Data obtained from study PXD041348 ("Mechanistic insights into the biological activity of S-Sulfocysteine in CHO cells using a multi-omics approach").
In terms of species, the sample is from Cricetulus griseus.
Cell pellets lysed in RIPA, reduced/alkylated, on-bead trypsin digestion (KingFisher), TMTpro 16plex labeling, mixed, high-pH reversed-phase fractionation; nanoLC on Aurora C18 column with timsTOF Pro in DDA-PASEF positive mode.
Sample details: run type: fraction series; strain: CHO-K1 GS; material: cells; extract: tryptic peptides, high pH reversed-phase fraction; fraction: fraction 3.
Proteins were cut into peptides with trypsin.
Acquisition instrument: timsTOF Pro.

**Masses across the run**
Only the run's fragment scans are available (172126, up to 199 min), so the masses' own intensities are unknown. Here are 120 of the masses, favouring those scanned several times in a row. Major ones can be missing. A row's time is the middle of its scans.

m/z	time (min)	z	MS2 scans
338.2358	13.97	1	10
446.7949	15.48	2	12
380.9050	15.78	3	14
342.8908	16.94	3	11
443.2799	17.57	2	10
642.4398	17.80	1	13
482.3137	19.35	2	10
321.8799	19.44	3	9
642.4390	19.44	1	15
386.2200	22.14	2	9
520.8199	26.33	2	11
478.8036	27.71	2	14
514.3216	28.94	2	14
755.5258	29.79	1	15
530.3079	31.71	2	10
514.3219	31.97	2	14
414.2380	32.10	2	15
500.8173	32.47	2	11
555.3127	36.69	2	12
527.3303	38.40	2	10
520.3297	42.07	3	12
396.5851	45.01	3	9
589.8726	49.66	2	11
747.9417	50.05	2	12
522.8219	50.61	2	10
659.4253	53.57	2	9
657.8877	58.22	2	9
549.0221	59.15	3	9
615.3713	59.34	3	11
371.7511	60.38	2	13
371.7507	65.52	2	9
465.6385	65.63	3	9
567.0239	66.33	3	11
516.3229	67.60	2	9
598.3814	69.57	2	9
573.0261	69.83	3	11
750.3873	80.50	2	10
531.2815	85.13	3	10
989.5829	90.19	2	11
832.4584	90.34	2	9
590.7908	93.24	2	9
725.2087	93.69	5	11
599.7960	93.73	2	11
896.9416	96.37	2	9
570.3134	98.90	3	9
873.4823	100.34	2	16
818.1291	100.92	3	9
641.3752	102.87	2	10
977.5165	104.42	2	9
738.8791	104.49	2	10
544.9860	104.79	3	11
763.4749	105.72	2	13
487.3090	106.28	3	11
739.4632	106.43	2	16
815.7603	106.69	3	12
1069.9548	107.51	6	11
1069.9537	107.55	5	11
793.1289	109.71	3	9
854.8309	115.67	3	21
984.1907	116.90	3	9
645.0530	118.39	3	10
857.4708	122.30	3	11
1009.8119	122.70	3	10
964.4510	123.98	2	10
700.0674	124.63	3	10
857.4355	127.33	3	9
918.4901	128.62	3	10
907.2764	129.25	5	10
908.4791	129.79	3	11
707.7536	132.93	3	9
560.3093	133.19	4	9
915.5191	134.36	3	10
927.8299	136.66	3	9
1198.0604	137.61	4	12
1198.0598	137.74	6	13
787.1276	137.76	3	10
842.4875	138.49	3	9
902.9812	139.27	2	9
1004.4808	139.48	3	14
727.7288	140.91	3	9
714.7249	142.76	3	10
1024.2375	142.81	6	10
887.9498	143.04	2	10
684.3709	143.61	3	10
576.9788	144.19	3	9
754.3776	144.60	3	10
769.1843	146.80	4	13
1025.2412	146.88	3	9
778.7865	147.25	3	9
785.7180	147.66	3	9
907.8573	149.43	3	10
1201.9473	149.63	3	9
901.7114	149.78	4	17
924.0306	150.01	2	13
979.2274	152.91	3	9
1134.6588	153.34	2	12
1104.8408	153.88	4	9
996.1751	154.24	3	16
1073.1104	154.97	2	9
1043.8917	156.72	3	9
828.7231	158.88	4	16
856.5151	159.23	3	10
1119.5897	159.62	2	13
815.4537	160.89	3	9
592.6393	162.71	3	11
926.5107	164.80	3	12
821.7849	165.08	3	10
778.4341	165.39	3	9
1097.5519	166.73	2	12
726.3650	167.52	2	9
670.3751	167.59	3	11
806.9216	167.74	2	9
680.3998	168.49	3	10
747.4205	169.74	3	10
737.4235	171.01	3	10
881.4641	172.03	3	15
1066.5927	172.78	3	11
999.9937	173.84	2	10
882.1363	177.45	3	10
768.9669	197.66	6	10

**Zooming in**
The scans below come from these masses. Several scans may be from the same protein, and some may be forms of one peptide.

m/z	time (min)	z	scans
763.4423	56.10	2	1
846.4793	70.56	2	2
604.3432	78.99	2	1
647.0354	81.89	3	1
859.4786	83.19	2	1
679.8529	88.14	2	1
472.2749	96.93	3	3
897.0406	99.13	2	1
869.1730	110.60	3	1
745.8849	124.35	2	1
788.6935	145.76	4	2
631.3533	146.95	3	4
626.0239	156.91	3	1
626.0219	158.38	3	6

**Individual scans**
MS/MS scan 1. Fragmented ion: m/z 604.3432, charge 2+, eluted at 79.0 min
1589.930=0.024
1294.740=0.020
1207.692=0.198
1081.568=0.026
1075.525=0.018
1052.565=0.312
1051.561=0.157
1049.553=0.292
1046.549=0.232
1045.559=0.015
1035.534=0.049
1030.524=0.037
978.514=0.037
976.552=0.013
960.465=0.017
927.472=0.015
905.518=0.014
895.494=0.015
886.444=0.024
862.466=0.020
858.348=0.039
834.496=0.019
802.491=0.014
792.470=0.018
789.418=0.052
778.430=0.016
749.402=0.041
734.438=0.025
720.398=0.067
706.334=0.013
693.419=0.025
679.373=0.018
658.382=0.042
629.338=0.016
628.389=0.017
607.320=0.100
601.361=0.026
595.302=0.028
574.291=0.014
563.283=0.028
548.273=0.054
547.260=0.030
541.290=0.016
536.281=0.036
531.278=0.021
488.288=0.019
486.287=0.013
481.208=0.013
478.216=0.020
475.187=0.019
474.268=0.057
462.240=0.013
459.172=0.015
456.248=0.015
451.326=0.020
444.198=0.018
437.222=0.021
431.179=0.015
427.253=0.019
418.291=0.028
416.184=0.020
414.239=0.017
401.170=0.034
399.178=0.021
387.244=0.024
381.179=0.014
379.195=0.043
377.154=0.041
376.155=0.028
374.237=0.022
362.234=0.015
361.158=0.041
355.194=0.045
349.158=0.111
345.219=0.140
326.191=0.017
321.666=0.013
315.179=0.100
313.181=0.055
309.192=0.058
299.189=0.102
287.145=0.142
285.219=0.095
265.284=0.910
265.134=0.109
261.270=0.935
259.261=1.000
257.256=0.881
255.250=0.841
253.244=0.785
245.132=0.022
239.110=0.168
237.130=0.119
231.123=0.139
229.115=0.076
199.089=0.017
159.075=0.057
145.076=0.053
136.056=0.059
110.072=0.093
Assigned peaks: 488.288 y4, 601.361 y5 +L, 658.382 y6 +G, 789.418 y7 +M, 607.320 b3 +[TMTpro]-NMG, 720.398 b4 +L
Hits:
- [TMTpro]-NMGLIAER (confidence 40%)
Protein: Anoctamin (Ano6, A0A8C2QCZ7), if the peptide is right

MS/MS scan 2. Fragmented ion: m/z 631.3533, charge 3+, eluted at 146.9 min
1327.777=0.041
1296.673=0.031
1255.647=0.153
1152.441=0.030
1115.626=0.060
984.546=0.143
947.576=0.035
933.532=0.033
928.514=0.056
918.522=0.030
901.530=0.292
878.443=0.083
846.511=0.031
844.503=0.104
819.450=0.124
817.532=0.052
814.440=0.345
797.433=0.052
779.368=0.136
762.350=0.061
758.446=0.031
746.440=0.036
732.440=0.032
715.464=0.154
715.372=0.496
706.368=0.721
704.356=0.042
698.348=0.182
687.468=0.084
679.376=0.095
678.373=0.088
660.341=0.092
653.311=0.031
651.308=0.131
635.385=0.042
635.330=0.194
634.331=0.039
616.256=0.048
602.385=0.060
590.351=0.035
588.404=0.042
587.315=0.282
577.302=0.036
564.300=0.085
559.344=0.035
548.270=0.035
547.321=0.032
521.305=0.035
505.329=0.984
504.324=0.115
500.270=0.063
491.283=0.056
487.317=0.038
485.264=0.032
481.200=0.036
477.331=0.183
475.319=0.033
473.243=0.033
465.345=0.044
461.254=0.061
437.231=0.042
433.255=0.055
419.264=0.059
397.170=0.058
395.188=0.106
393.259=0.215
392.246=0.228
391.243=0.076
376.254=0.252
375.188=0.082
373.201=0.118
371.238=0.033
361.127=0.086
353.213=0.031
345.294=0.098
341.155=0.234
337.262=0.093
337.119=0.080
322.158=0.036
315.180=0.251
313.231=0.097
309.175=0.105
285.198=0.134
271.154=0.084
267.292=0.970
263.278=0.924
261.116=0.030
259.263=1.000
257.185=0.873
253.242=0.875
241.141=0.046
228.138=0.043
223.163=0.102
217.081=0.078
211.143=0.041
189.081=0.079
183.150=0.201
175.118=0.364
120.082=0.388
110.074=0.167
Assigned peaks: 175.118 y1 +R, 322.158 y2 +M[Oxidation], 651.308 y5 +SEL, 779.368 y6 +Q, 878.443 y7 +V, 392.246 b1 +[TMTpro]-S, 505.329 b2 +I, 602.385 b3 +P, 715.464 b4 +L, 844.503 b5 +E, 901.530 b6 +G, 371.238 y3-CH4SO, 587.315 y5-CH4SO, 715.372 y6-CH4SO, 762.350 y6-NH3, 814.440 y7-CH4SO, 984.546 y9-CH4SO, 487.317 b2-H2O, 477.331 a2, 687.468 a4
Hits:
- [TMTpro]-SIPLEGLVQSELM[Oxidation]R (confidence 99%)
Protein: Phenylalanine--tRNA ligase alpha subunit (Farsa, G3HCX7)

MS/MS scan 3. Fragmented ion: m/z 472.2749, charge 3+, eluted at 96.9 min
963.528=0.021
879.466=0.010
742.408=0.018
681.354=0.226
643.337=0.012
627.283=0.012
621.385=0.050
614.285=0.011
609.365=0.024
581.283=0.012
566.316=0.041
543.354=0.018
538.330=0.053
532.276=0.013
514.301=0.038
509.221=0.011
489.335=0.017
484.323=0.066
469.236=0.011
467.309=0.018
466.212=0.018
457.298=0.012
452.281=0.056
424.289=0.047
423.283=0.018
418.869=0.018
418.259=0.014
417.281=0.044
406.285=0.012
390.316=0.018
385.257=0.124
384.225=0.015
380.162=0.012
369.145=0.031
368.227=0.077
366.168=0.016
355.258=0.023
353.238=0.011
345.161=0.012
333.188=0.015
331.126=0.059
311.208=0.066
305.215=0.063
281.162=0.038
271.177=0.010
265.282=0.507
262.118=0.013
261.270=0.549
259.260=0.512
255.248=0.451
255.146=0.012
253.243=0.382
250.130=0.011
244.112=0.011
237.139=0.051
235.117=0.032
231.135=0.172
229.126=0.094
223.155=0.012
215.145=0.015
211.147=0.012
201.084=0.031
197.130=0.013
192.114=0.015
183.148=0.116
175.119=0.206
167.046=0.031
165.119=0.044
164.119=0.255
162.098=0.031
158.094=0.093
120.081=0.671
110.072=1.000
Assigned peaks: 175.119 y1 +R, 385.257 y3 +PI, 484.323 y4 +V, 621.385 y5 +H, 963.528 y8 +NDI, 452.281 b1 +[TMTpro]-F, 566.316 b2 +N, 681.354 b3 +D, 158.094 y1-NH3, 271.177 y2-NH3, 368.227 y3-NH3, 424.289 a1, 538.330 a2, 197.130 int(VP), 110.072 imm. H, 120.081 imm. F, 305.215 tag ion
Hits:
- [TMTpro]-FNDIHVPIR (confidence 99%)
Protein: Sister chromatid cohesion protein PDS5 homolog B isoform X8 (Pds5b, A0A9J7GV50)

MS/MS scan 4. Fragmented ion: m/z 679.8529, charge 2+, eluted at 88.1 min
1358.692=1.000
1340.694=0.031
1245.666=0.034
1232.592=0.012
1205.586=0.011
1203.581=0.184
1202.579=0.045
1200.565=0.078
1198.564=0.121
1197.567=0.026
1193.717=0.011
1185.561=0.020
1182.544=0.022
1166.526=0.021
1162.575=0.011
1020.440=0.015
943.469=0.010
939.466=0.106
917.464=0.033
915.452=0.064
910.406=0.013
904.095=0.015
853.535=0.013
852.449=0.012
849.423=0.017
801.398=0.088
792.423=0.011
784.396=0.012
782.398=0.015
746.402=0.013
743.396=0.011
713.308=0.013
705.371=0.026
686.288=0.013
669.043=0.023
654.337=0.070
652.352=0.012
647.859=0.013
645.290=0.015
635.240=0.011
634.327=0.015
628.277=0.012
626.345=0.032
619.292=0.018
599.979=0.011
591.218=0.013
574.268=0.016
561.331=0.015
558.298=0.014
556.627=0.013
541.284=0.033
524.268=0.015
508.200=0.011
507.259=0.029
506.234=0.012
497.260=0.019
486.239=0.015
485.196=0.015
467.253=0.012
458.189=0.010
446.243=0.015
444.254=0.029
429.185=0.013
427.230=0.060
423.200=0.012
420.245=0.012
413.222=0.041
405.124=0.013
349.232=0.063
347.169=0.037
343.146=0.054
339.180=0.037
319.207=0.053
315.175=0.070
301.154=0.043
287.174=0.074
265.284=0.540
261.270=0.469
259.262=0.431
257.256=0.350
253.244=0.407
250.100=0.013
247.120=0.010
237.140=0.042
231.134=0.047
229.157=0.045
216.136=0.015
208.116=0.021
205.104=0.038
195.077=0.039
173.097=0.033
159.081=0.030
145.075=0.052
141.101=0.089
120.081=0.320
Assigned peaks: 444.254 y4, 558.298 y5 +N, 705.371 y6 +F, 852.449 y7 +F, 939.466 y8 +S, 420.245 b1 +[TMTpro]-D, 654.337 b3 +SF, 801.398 b4 +F, 915.452 b5 +N, 427.230 y4-NH3, 626.345 a3, 1358.692 precursor, 120.081 imm. F
Hits:
- [TMTpro]-DSFFNPATR (confidence 90%)
Protein: Anoctamin (Ano6, A0A8C2QCZ7)

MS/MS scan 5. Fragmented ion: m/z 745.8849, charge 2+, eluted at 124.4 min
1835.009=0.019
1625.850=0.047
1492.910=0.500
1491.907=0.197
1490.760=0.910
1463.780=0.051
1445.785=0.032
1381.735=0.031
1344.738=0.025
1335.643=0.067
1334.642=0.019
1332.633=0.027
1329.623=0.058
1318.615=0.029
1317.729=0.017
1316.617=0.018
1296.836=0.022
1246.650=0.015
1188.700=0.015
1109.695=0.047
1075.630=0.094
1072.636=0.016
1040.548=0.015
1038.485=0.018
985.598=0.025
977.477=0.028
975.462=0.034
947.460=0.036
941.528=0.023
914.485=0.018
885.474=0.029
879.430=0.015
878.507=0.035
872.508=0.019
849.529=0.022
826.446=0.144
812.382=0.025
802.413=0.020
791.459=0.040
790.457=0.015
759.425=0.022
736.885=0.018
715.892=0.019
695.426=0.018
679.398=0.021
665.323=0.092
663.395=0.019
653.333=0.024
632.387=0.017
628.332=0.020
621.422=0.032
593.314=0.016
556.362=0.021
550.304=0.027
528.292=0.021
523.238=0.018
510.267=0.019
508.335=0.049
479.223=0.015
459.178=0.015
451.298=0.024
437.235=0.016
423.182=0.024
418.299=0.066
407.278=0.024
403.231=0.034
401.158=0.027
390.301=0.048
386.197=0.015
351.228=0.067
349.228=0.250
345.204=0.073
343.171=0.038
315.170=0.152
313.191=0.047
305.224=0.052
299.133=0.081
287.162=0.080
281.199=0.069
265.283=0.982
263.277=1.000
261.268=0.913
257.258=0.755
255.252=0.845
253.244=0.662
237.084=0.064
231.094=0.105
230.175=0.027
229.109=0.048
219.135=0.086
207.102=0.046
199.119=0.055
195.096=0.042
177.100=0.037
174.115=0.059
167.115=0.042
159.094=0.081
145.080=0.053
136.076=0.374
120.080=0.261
Assigned peaks: 403.231 y3 +LDR, 826.446 y6 +FYI, 550.304 b2 +[TMTpro]-MN, 665.323 b3 +D, 812.382 b4 +F, 975.462 b5 +Y, 386.197 y3-NH3, 1038.485 y8-NH3, 947.460 a5, 736.885 precursor-H2O^2, 1490.760 precursor, 120.080 imm. F, 136.076 imm. Y
Hits:
- [TMTpro]-MNDFYILDR (confidence 90%)
Protein: Anoctamin (Ano6, A0A8C2QCZ7)

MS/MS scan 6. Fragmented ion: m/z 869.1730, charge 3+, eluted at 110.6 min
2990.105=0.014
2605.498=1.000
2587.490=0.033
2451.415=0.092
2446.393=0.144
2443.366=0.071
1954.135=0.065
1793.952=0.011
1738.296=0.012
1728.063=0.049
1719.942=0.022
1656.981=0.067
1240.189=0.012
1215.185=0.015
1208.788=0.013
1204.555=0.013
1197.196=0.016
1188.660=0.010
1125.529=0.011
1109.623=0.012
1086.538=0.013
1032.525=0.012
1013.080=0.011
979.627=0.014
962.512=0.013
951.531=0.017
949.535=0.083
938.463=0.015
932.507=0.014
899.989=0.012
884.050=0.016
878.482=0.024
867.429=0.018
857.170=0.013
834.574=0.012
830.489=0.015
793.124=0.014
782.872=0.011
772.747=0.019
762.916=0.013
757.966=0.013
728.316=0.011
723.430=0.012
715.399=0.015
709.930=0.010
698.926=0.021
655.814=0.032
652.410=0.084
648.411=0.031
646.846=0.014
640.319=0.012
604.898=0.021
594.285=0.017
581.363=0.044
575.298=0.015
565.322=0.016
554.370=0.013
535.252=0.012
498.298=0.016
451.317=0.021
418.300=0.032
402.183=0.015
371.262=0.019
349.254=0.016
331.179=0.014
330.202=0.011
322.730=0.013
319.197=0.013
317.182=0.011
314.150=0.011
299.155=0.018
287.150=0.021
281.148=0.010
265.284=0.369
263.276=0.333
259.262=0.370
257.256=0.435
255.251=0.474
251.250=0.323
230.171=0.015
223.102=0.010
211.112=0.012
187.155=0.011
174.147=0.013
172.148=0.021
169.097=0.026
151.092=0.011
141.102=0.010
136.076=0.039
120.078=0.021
Assigned peaks: 451.317 y1 +K[TMTpro], 1208.788 y5, 604.898 y5^2, 648.411 y6^2 +S, 1656.981 y9 +PYT, 1954.135 y12 +PEA, 1013.080 y13^2 +A, 418.300 b1 +[TMTpro]-I, 581.363 b2 +Y, 652.410 b3 +A, 949.535 b6 +PEA, 2605.498 precursor, 136.076 imm. Y
Hits:
- [TMTpro]-IYAPEAPYTSPDK[TMTpro]LK[TMTpro] (confidence 90%)
Protein: Sister chromatid cohesion protein PDS5 homolog B isoform X8 (Pds5b, A0A9J7GV50)

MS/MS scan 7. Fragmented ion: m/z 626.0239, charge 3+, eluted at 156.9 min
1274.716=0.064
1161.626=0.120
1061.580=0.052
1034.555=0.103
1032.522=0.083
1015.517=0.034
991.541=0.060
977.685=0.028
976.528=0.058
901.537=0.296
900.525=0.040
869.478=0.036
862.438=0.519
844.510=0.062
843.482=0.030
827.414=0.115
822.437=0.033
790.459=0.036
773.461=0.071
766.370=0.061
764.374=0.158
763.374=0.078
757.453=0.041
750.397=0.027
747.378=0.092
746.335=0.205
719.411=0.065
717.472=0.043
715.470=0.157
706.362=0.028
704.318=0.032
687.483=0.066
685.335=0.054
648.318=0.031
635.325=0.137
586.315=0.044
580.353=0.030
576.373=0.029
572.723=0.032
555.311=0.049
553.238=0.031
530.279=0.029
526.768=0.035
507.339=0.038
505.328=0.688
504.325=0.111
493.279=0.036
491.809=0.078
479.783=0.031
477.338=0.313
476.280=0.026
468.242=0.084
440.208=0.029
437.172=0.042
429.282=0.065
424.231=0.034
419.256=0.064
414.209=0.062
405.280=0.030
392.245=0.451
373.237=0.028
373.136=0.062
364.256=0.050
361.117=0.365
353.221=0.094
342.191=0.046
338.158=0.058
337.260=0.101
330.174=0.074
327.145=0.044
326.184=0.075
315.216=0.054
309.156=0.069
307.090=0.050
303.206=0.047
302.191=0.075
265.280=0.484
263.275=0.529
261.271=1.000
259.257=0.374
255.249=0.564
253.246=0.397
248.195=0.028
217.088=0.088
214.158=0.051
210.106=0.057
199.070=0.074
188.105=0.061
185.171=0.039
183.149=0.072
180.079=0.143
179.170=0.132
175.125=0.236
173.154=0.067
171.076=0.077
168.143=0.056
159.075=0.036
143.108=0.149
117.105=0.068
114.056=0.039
Compared with scan 2, the neutral mass is about 15.99 Da lighter. Recurring here: scan 2's b1, b2, b4, b5 and b6. Shifted by that mass: that scan's y5 to 635.325, y6 to 763.374, y7 to 862.438.
Assigned peaks: 635.325 y5, 763.374 y6 +Q, 862.438 y7 +V, 392.245 b1 +[TMTpro]-S, 505.328 b2 +I, 715.470 b4 +PL, 844.510 b5 +E, 901.537 b6 +G, 530.279 y4-H2O, 309.156 y5-H2O^2, 1015.517 y9-NH3, 364.256 a1, 477.338 a2
Hits:
- [TMTpro]-SIPLEGLVQSELMR (confidence 99%)
Protein: Phenylalanine--tRNA ligase alpha subunit (Farsa, G3HCX7)

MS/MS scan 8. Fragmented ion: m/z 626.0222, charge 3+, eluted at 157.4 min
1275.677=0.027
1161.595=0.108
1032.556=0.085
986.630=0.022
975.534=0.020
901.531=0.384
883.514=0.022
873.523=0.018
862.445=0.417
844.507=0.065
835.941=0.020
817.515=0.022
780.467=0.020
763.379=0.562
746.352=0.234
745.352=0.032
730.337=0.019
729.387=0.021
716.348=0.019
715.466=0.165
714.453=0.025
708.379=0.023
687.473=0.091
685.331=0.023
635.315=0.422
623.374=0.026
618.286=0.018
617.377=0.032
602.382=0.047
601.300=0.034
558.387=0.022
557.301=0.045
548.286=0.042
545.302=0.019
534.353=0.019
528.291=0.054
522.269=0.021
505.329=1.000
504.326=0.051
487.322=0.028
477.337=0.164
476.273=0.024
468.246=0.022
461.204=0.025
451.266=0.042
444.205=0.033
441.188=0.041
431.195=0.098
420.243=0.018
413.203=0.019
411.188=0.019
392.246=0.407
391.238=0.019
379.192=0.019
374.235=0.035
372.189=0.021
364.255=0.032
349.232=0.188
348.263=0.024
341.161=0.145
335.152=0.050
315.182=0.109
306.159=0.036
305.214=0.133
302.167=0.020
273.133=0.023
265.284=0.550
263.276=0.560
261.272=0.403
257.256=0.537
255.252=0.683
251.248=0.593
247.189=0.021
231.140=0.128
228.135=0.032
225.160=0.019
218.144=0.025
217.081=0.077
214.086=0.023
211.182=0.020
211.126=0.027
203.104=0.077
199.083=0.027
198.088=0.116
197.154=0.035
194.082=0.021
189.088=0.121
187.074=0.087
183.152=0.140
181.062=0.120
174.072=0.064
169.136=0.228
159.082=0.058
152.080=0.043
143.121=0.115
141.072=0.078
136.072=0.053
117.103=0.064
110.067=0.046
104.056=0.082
The same precursor as scan 7. Recurring here: that scan's b1, b2, b4, b5, b6, y5, y6 and y7.
Assigned peaks: 306.159 y2 +MR, 548.286 y4 +EL, 635.315 y5 +S, 763.379 y6 +Q, 862.445 y7 +V, 975.534 y8 +L, 1032.556 y9 +G, 1161.595 y10 +E, 392.246 b1 +[TMTpro]-S, 505.329 b2 +I, 602.382 b3 +P, 715.466 b4 +L, 844.507 b5 +E, 901.531 b6 +G, 618.286 y5-NH3, 746.352 y6-NH3, 487.322 b2-H2O, 883.514 b6-H2O, 364.255 a1, 477.337 a2, 687.473 a4, 444.205 int(VQSE), 461.204 int(SELM), 305.214 tag ion
Hits:
- [TMTpro]-SIPLEGLVQSELMR (confidence 99%)
Protein: Phenylalanine--tRNA ligase alpha subunit (Farsa, G3HCX7)

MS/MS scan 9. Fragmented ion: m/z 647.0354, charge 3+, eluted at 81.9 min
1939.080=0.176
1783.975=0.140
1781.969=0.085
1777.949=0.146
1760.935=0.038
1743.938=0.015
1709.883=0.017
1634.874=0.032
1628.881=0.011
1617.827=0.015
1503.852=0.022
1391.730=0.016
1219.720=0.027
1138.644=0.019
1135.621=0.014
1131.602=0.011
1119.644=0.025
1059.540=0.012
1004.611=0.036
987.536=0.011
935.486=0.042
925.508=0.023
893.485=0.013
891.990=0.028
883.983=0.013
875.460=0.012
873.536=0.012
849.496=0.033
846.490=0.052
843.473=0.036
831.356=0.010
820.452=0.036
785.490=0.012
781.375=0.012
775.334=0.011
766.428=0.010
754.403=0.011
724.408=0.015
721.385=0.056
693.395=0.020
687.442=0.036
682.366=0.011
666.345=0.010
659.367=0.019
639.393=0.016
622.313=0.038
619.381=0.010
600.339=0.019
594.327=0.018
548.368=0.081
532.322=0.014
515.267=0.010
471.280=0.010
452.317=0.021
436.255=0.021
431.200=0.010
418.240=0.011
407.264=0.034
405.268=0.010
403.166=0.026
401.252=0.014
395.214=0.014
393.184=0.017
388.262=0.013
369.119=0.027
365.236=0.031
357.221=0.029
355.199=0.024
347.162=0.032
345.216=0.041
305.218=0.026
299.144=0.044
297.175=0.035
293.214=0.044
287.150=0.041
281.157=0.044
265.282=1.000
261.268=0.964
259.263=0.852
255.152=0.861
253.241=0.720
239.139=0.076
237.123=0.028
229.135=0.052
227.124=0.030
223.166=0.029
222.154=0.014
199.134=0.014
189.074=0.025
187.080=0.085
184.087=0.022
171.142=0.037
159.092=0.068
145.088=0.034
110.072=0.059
Assigned peaks: 548.368 y2 +PK[TMTpro], 1004.611 y6, 1119.644 y7 +D, 1503.852 y11, 436.255 b1 +[TMTpro]-M, 622.313 b3 +GE, 721.385 b4 +V, 820.452 b5 +V, 935.486 b6 +D, 1391.730 b10, 687.442 y3-NH3, 873.536 y5-NH3, 594.327 a3, 693.395 a4, 1939.080 precursor
Hits:
- [TMTpro]-MGEVVDNSVRPK[TMTpro] (confidence 90%)
Protein: Anoctamin (Ano6, A0A8C2QCZ7)

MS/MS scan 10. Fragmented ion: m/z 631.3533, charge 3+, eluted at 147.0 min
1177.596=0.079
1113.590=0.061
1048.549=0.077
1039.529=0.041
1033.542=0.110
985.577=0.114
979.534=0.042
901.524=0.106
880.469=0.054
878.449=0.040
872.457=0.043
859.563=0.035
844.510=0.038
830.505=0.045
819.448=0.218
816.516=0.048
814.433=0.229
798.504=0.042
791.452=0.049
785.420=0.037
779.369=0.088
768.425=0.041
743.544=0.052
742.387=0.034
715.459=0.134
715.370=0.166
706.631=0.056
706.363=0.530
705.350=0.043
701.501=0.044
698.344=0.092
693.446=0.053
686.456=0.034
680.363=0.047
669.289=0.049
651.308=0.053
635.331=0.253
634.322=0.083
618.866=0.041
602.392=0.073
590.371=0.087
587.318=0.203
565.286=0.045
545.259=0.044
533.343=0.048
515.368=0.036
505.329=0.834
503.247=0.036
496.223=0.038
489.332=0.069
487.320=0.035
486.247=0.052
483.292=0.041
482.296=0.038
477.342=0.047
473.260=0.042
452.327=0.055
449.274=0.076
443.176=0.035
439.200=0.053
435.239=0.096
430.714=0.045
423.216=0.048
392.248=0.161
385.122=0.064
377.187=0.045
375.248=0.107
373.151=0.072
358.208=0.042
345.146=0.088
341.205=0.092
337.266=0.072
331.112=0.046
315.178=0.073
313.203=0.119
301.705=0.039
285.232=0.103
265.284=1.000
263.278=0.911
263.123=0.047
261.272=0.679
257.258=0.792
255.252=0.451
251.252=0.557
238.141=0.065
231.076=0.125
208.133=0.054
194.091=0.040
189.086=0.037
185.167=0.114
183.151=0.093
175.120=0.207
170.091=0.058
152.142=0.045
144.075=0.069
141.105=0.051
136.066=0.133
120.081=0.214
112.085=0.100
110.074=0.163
The same precursor as scan 2 and at about the same time. Shared peaks include that scan's b3, b4, b5, b6, y1, y5, y6 and y7.
Assigned peaks: 175.120 y1 +R, 435.239 y3 +LM[Oxidation], 651.308 y5 +SE, 779.369 y6 +Q, 878.449 y7 +V, 1048.549 y9 +GL, 1177.596 y10 +E, 392.248 b1 +[TMTpro]-S, 505.329 b2 +I, 602.392 b3 +P, 715.459 b4 +L, 844.510 b5 +E, 901.524 b6 +G, 587.318 y5-CH4SO, 715.370 y6-CH4SO, 430.714 y7-H2O^2, 1113.590 y10-CH4SO, 742.387 y13-NH3^2, 487.320 b2-H2O, 477.342 a2, 816.516 a5
Hits:
- [TMTpro]-SIPLEGLVQSELM[Oxidation]R (confidence 99%)
Protein: Phenylalanine--tRNA ligase alpha subunit (Farsa, G3HCX7)

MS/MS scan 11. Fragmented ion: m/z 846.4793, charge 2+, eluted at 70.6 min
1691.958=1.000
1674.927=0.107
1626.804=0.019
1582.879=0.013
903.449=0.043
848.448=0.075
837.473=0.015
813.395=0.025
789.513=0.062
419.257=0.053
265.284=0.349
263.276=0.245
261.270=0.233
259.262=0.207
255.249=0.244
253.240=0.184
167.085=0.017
Assigned peaks: 789.513 y4, 419.257 b1 +[TMTpro]-N, 903.449 b6, 837.473 precursor-H2O^2, 1691.958 precursor
Hits:
- [TMTpro]-NPNGTDPIQK[TMTpro] (confidence 60%)
Protein: Anoctamin (Ano6, A0A8C2QCZ7), if the peptide is right

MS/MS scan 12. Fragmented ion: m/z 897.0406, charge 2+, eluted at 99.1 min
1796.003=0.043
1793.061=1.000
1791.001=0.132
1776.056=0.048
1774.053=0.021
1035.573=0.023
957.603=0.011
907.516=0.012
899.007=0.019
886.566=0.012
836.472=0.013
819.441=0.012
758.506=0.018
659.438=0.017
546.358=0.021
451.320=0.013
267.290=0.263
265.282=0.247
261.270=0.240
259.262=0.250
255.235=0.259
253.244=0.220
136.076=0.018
Assigned peaks: 451.320 y1 +K[TMTpro], 836.472 y5, 907.516 y6 +A, 1035.573 y7 +Q, 546.358 b2 +[TMTpro]-LQ, 659.438 b3 +L, 758.506 b4 +V, 886.566 b5 +Q, 957.603 b6 +A, 819.441 y5-NH3
Hits:
- [TMTpro]-LQLVQAGQAEK[TMTpro] (confidence 90%)
Protein: Phenylalanine--tRNA ligase alpha subunit (Farsa, G3HCX7)

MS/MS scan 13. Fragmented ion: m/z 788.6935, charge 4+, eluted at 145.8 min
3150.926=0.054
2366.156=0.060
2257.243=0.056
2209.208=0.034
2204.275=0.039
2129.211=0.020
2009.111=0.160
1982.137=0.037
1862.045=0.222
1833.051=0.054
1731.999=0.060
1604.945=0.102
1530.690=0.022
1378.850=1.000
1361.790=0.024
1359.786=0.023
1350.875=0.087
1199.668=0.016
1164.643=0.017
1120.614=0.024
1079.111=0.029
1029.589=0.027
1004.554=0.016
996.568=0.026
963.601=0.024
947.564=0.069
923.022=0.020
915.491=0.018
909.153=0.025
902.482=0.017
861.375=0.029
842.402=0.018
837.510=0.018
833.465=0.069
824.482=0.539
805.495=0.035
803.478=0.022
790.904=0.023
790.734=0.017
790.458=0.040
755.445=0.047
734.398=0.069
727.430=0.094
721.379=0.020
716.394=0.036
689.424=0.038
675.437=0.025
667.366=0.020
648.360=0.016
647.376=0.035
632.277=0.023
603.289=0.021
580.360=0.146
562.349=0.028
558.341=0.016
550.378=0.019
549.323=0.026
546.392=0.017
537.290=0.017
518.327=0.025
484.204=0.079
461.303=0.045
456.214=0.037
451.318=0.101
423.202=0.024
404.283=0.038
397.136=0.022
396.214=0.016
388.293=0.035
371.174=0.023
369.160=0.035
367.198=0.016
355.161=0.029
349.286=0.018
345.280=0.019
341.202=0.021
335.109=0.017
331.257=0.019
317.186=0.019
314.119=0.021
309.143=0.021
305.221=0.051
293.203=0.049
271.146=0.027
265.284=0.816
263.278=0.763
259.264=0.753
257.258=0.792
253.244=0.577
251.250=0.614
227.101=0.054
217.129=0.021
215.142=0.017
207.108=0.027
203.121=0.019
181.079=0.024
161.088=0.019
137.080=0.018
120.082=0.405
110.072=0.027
Assigned peaks: 451.318 y1 +K[TMTpro], 580.360 y2 +E, 727.430 y3 +F, 824.482 y4 +P, 996.568 y6 +TA, 404.283 b1 +[TMTpro]-V, 518.327 b2 +N, 734.398 b4 +ES, 833.465 b5 +V, 1378.850 b7 +IK[TMTpro], 1604.945 b9 +PE, 1862.045 b11 +QE, 2009.111 b12 +F, 2257.243 b14 +FT, 1164.643 b15^2 +A, 562.349 y2-H2O, 716.394 b4-H2O, 923.022 b11-NH3^2, 1120.614 b14-NH3^2, 355.161 int(PEQ), 484.204 int(PEQE), 120.082 imm. F
Hits:
- [TMTpro]-VNESVIK[TMTpro]PEQEFFTAPFEK[TMTpro] (confidence 99%)
Protein: Anoctamin (Ano6, A0A8C2QCZ7)

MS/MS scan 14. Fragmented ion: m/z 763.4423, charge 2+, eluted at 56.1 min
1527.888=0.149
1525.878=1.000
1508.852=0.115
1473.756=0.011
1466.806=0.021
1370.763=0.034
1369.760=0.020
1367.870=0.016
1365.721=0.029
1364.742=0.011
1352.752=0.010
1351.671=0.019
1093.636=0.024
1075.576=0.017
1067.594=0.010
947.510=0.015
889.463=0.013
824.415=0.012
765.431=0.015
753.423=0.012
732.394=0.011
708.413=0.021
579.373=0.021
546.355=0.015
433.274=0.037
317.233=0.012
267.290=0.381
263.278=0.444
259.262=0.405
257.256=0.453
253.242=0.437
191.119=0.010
Assigned peaks: 579.373 y2 +QK[TMTpro], 708.413 y3 +E, 1093.636 y7, 433.274 b1 +[TMTpro]-Q, 546.355 b2 +I, 947.510 b6, 1075.576 b7 +Q, 1525.878 precursor
Hits:
- [TMTpro]-QIGNTEQK[TMTpro] (confidence 90%)
Protein: Sister chromatid cohesion protein PDS5 homolog B isoform X8 (Pds5b, A0A9J7GV50)

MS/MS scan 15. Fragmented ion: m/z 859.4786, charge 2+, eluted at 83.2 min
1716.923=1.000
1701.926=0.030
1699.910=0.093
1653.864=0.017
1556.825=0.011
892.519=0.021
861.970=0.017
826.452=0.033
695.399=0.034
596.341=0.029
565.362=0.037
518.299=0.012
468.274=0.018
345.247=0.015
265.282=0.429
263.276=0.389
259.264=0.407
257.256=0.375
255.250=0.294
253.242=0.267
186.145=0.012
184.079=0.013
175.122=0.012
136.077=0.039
Assigned peaks: 565.362 y2 +NK[TMTpro], 892.519 y5 +NNV, 468.274 b1 +[TMTpro]-Y, 596.341 b2 +Q, 695.399 b3 +V, 826.452 b4 +M, 136.077 imm. Y
Hits:
- [TMTpro]-YQVMNNVNK[TMTpro] (confidence 90%)
Protein: Anoctamin (Ano6, A0A8C2QCZ7)

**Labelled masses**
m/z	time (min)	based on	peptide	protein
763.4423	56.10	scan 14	[TMTpro]-QIGNTEQK[TMTpro]	Pds5b
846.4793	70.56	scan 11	[TMTpro]-NPNGTDPIQK[TMTpro] (uncertain)	Ano6, if the peptide is right
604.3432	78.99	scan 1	[TMTpro]-NMGLIAER (only a guess)	Ano6, if the peptide is right
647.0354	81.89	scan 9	[TMTpro]-MGEVVDNSVRPK[TMTpro]	Ano6
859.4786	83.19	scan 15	[TMTpro]-YQVMNNVNK[TMTpro]	Ano6
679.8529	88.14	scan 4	[TMTpro]-DSFFNPATR	Ano6
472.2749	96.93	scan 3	[TMTpro]-FNDIHVPIR	Pds5b
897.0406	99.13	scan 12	[TMTpro]-LQLVQAGQAEK[TMTpro]	Farsa
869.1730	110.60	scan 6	[TMTpro]-IYAPEAPYTSPDK[TMTpro]LK[TMTpro]	Pds5b
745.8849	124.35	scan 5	[TMTpro]-MNDFYILDR	Ano6
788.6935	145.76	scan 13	[TMTpro]-VNESVIK[TMTpro]PEQEFFTAPFEK[TMTpro]	Ano6
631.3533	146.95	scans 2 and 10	[TMTpro]-SIPLEGLVQSELM[Oxidation]R	Farsa
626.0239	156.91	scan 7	[TMTpro]-SIPLEGLVQSELMR	Farsa
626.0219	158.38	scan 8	[TMTpro]-SIPLEGLVQSELMR	Farsa

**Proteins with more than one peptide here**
- Scans 2, 7, 8, 10 and 12: 2 peptides of Phenylalanine--tRNA ligase alpha subunit (Farsa, G3HCX7). These scans cover residues 83-96 and 140-150 of its 508 residues.
- Scans 3, 6 and 14: 3 peptides of Sister chromatid cohesion protein PDS5 homolog B isoform X8 (Pds5b, A0A9J7GV50). These scans cover residues 90-104, 322-330 and 1349-1356 of its 1465 residues.
- Scans 4, 5, 9, 13 and 15: 5 peptides of Anoctamin (Ano6, A0A8C2QCZ7). These scans cover residues 192-210, 213-230, 243-251 and 919-930 of its 932 residues. Scans 1 and 11 may belong here too.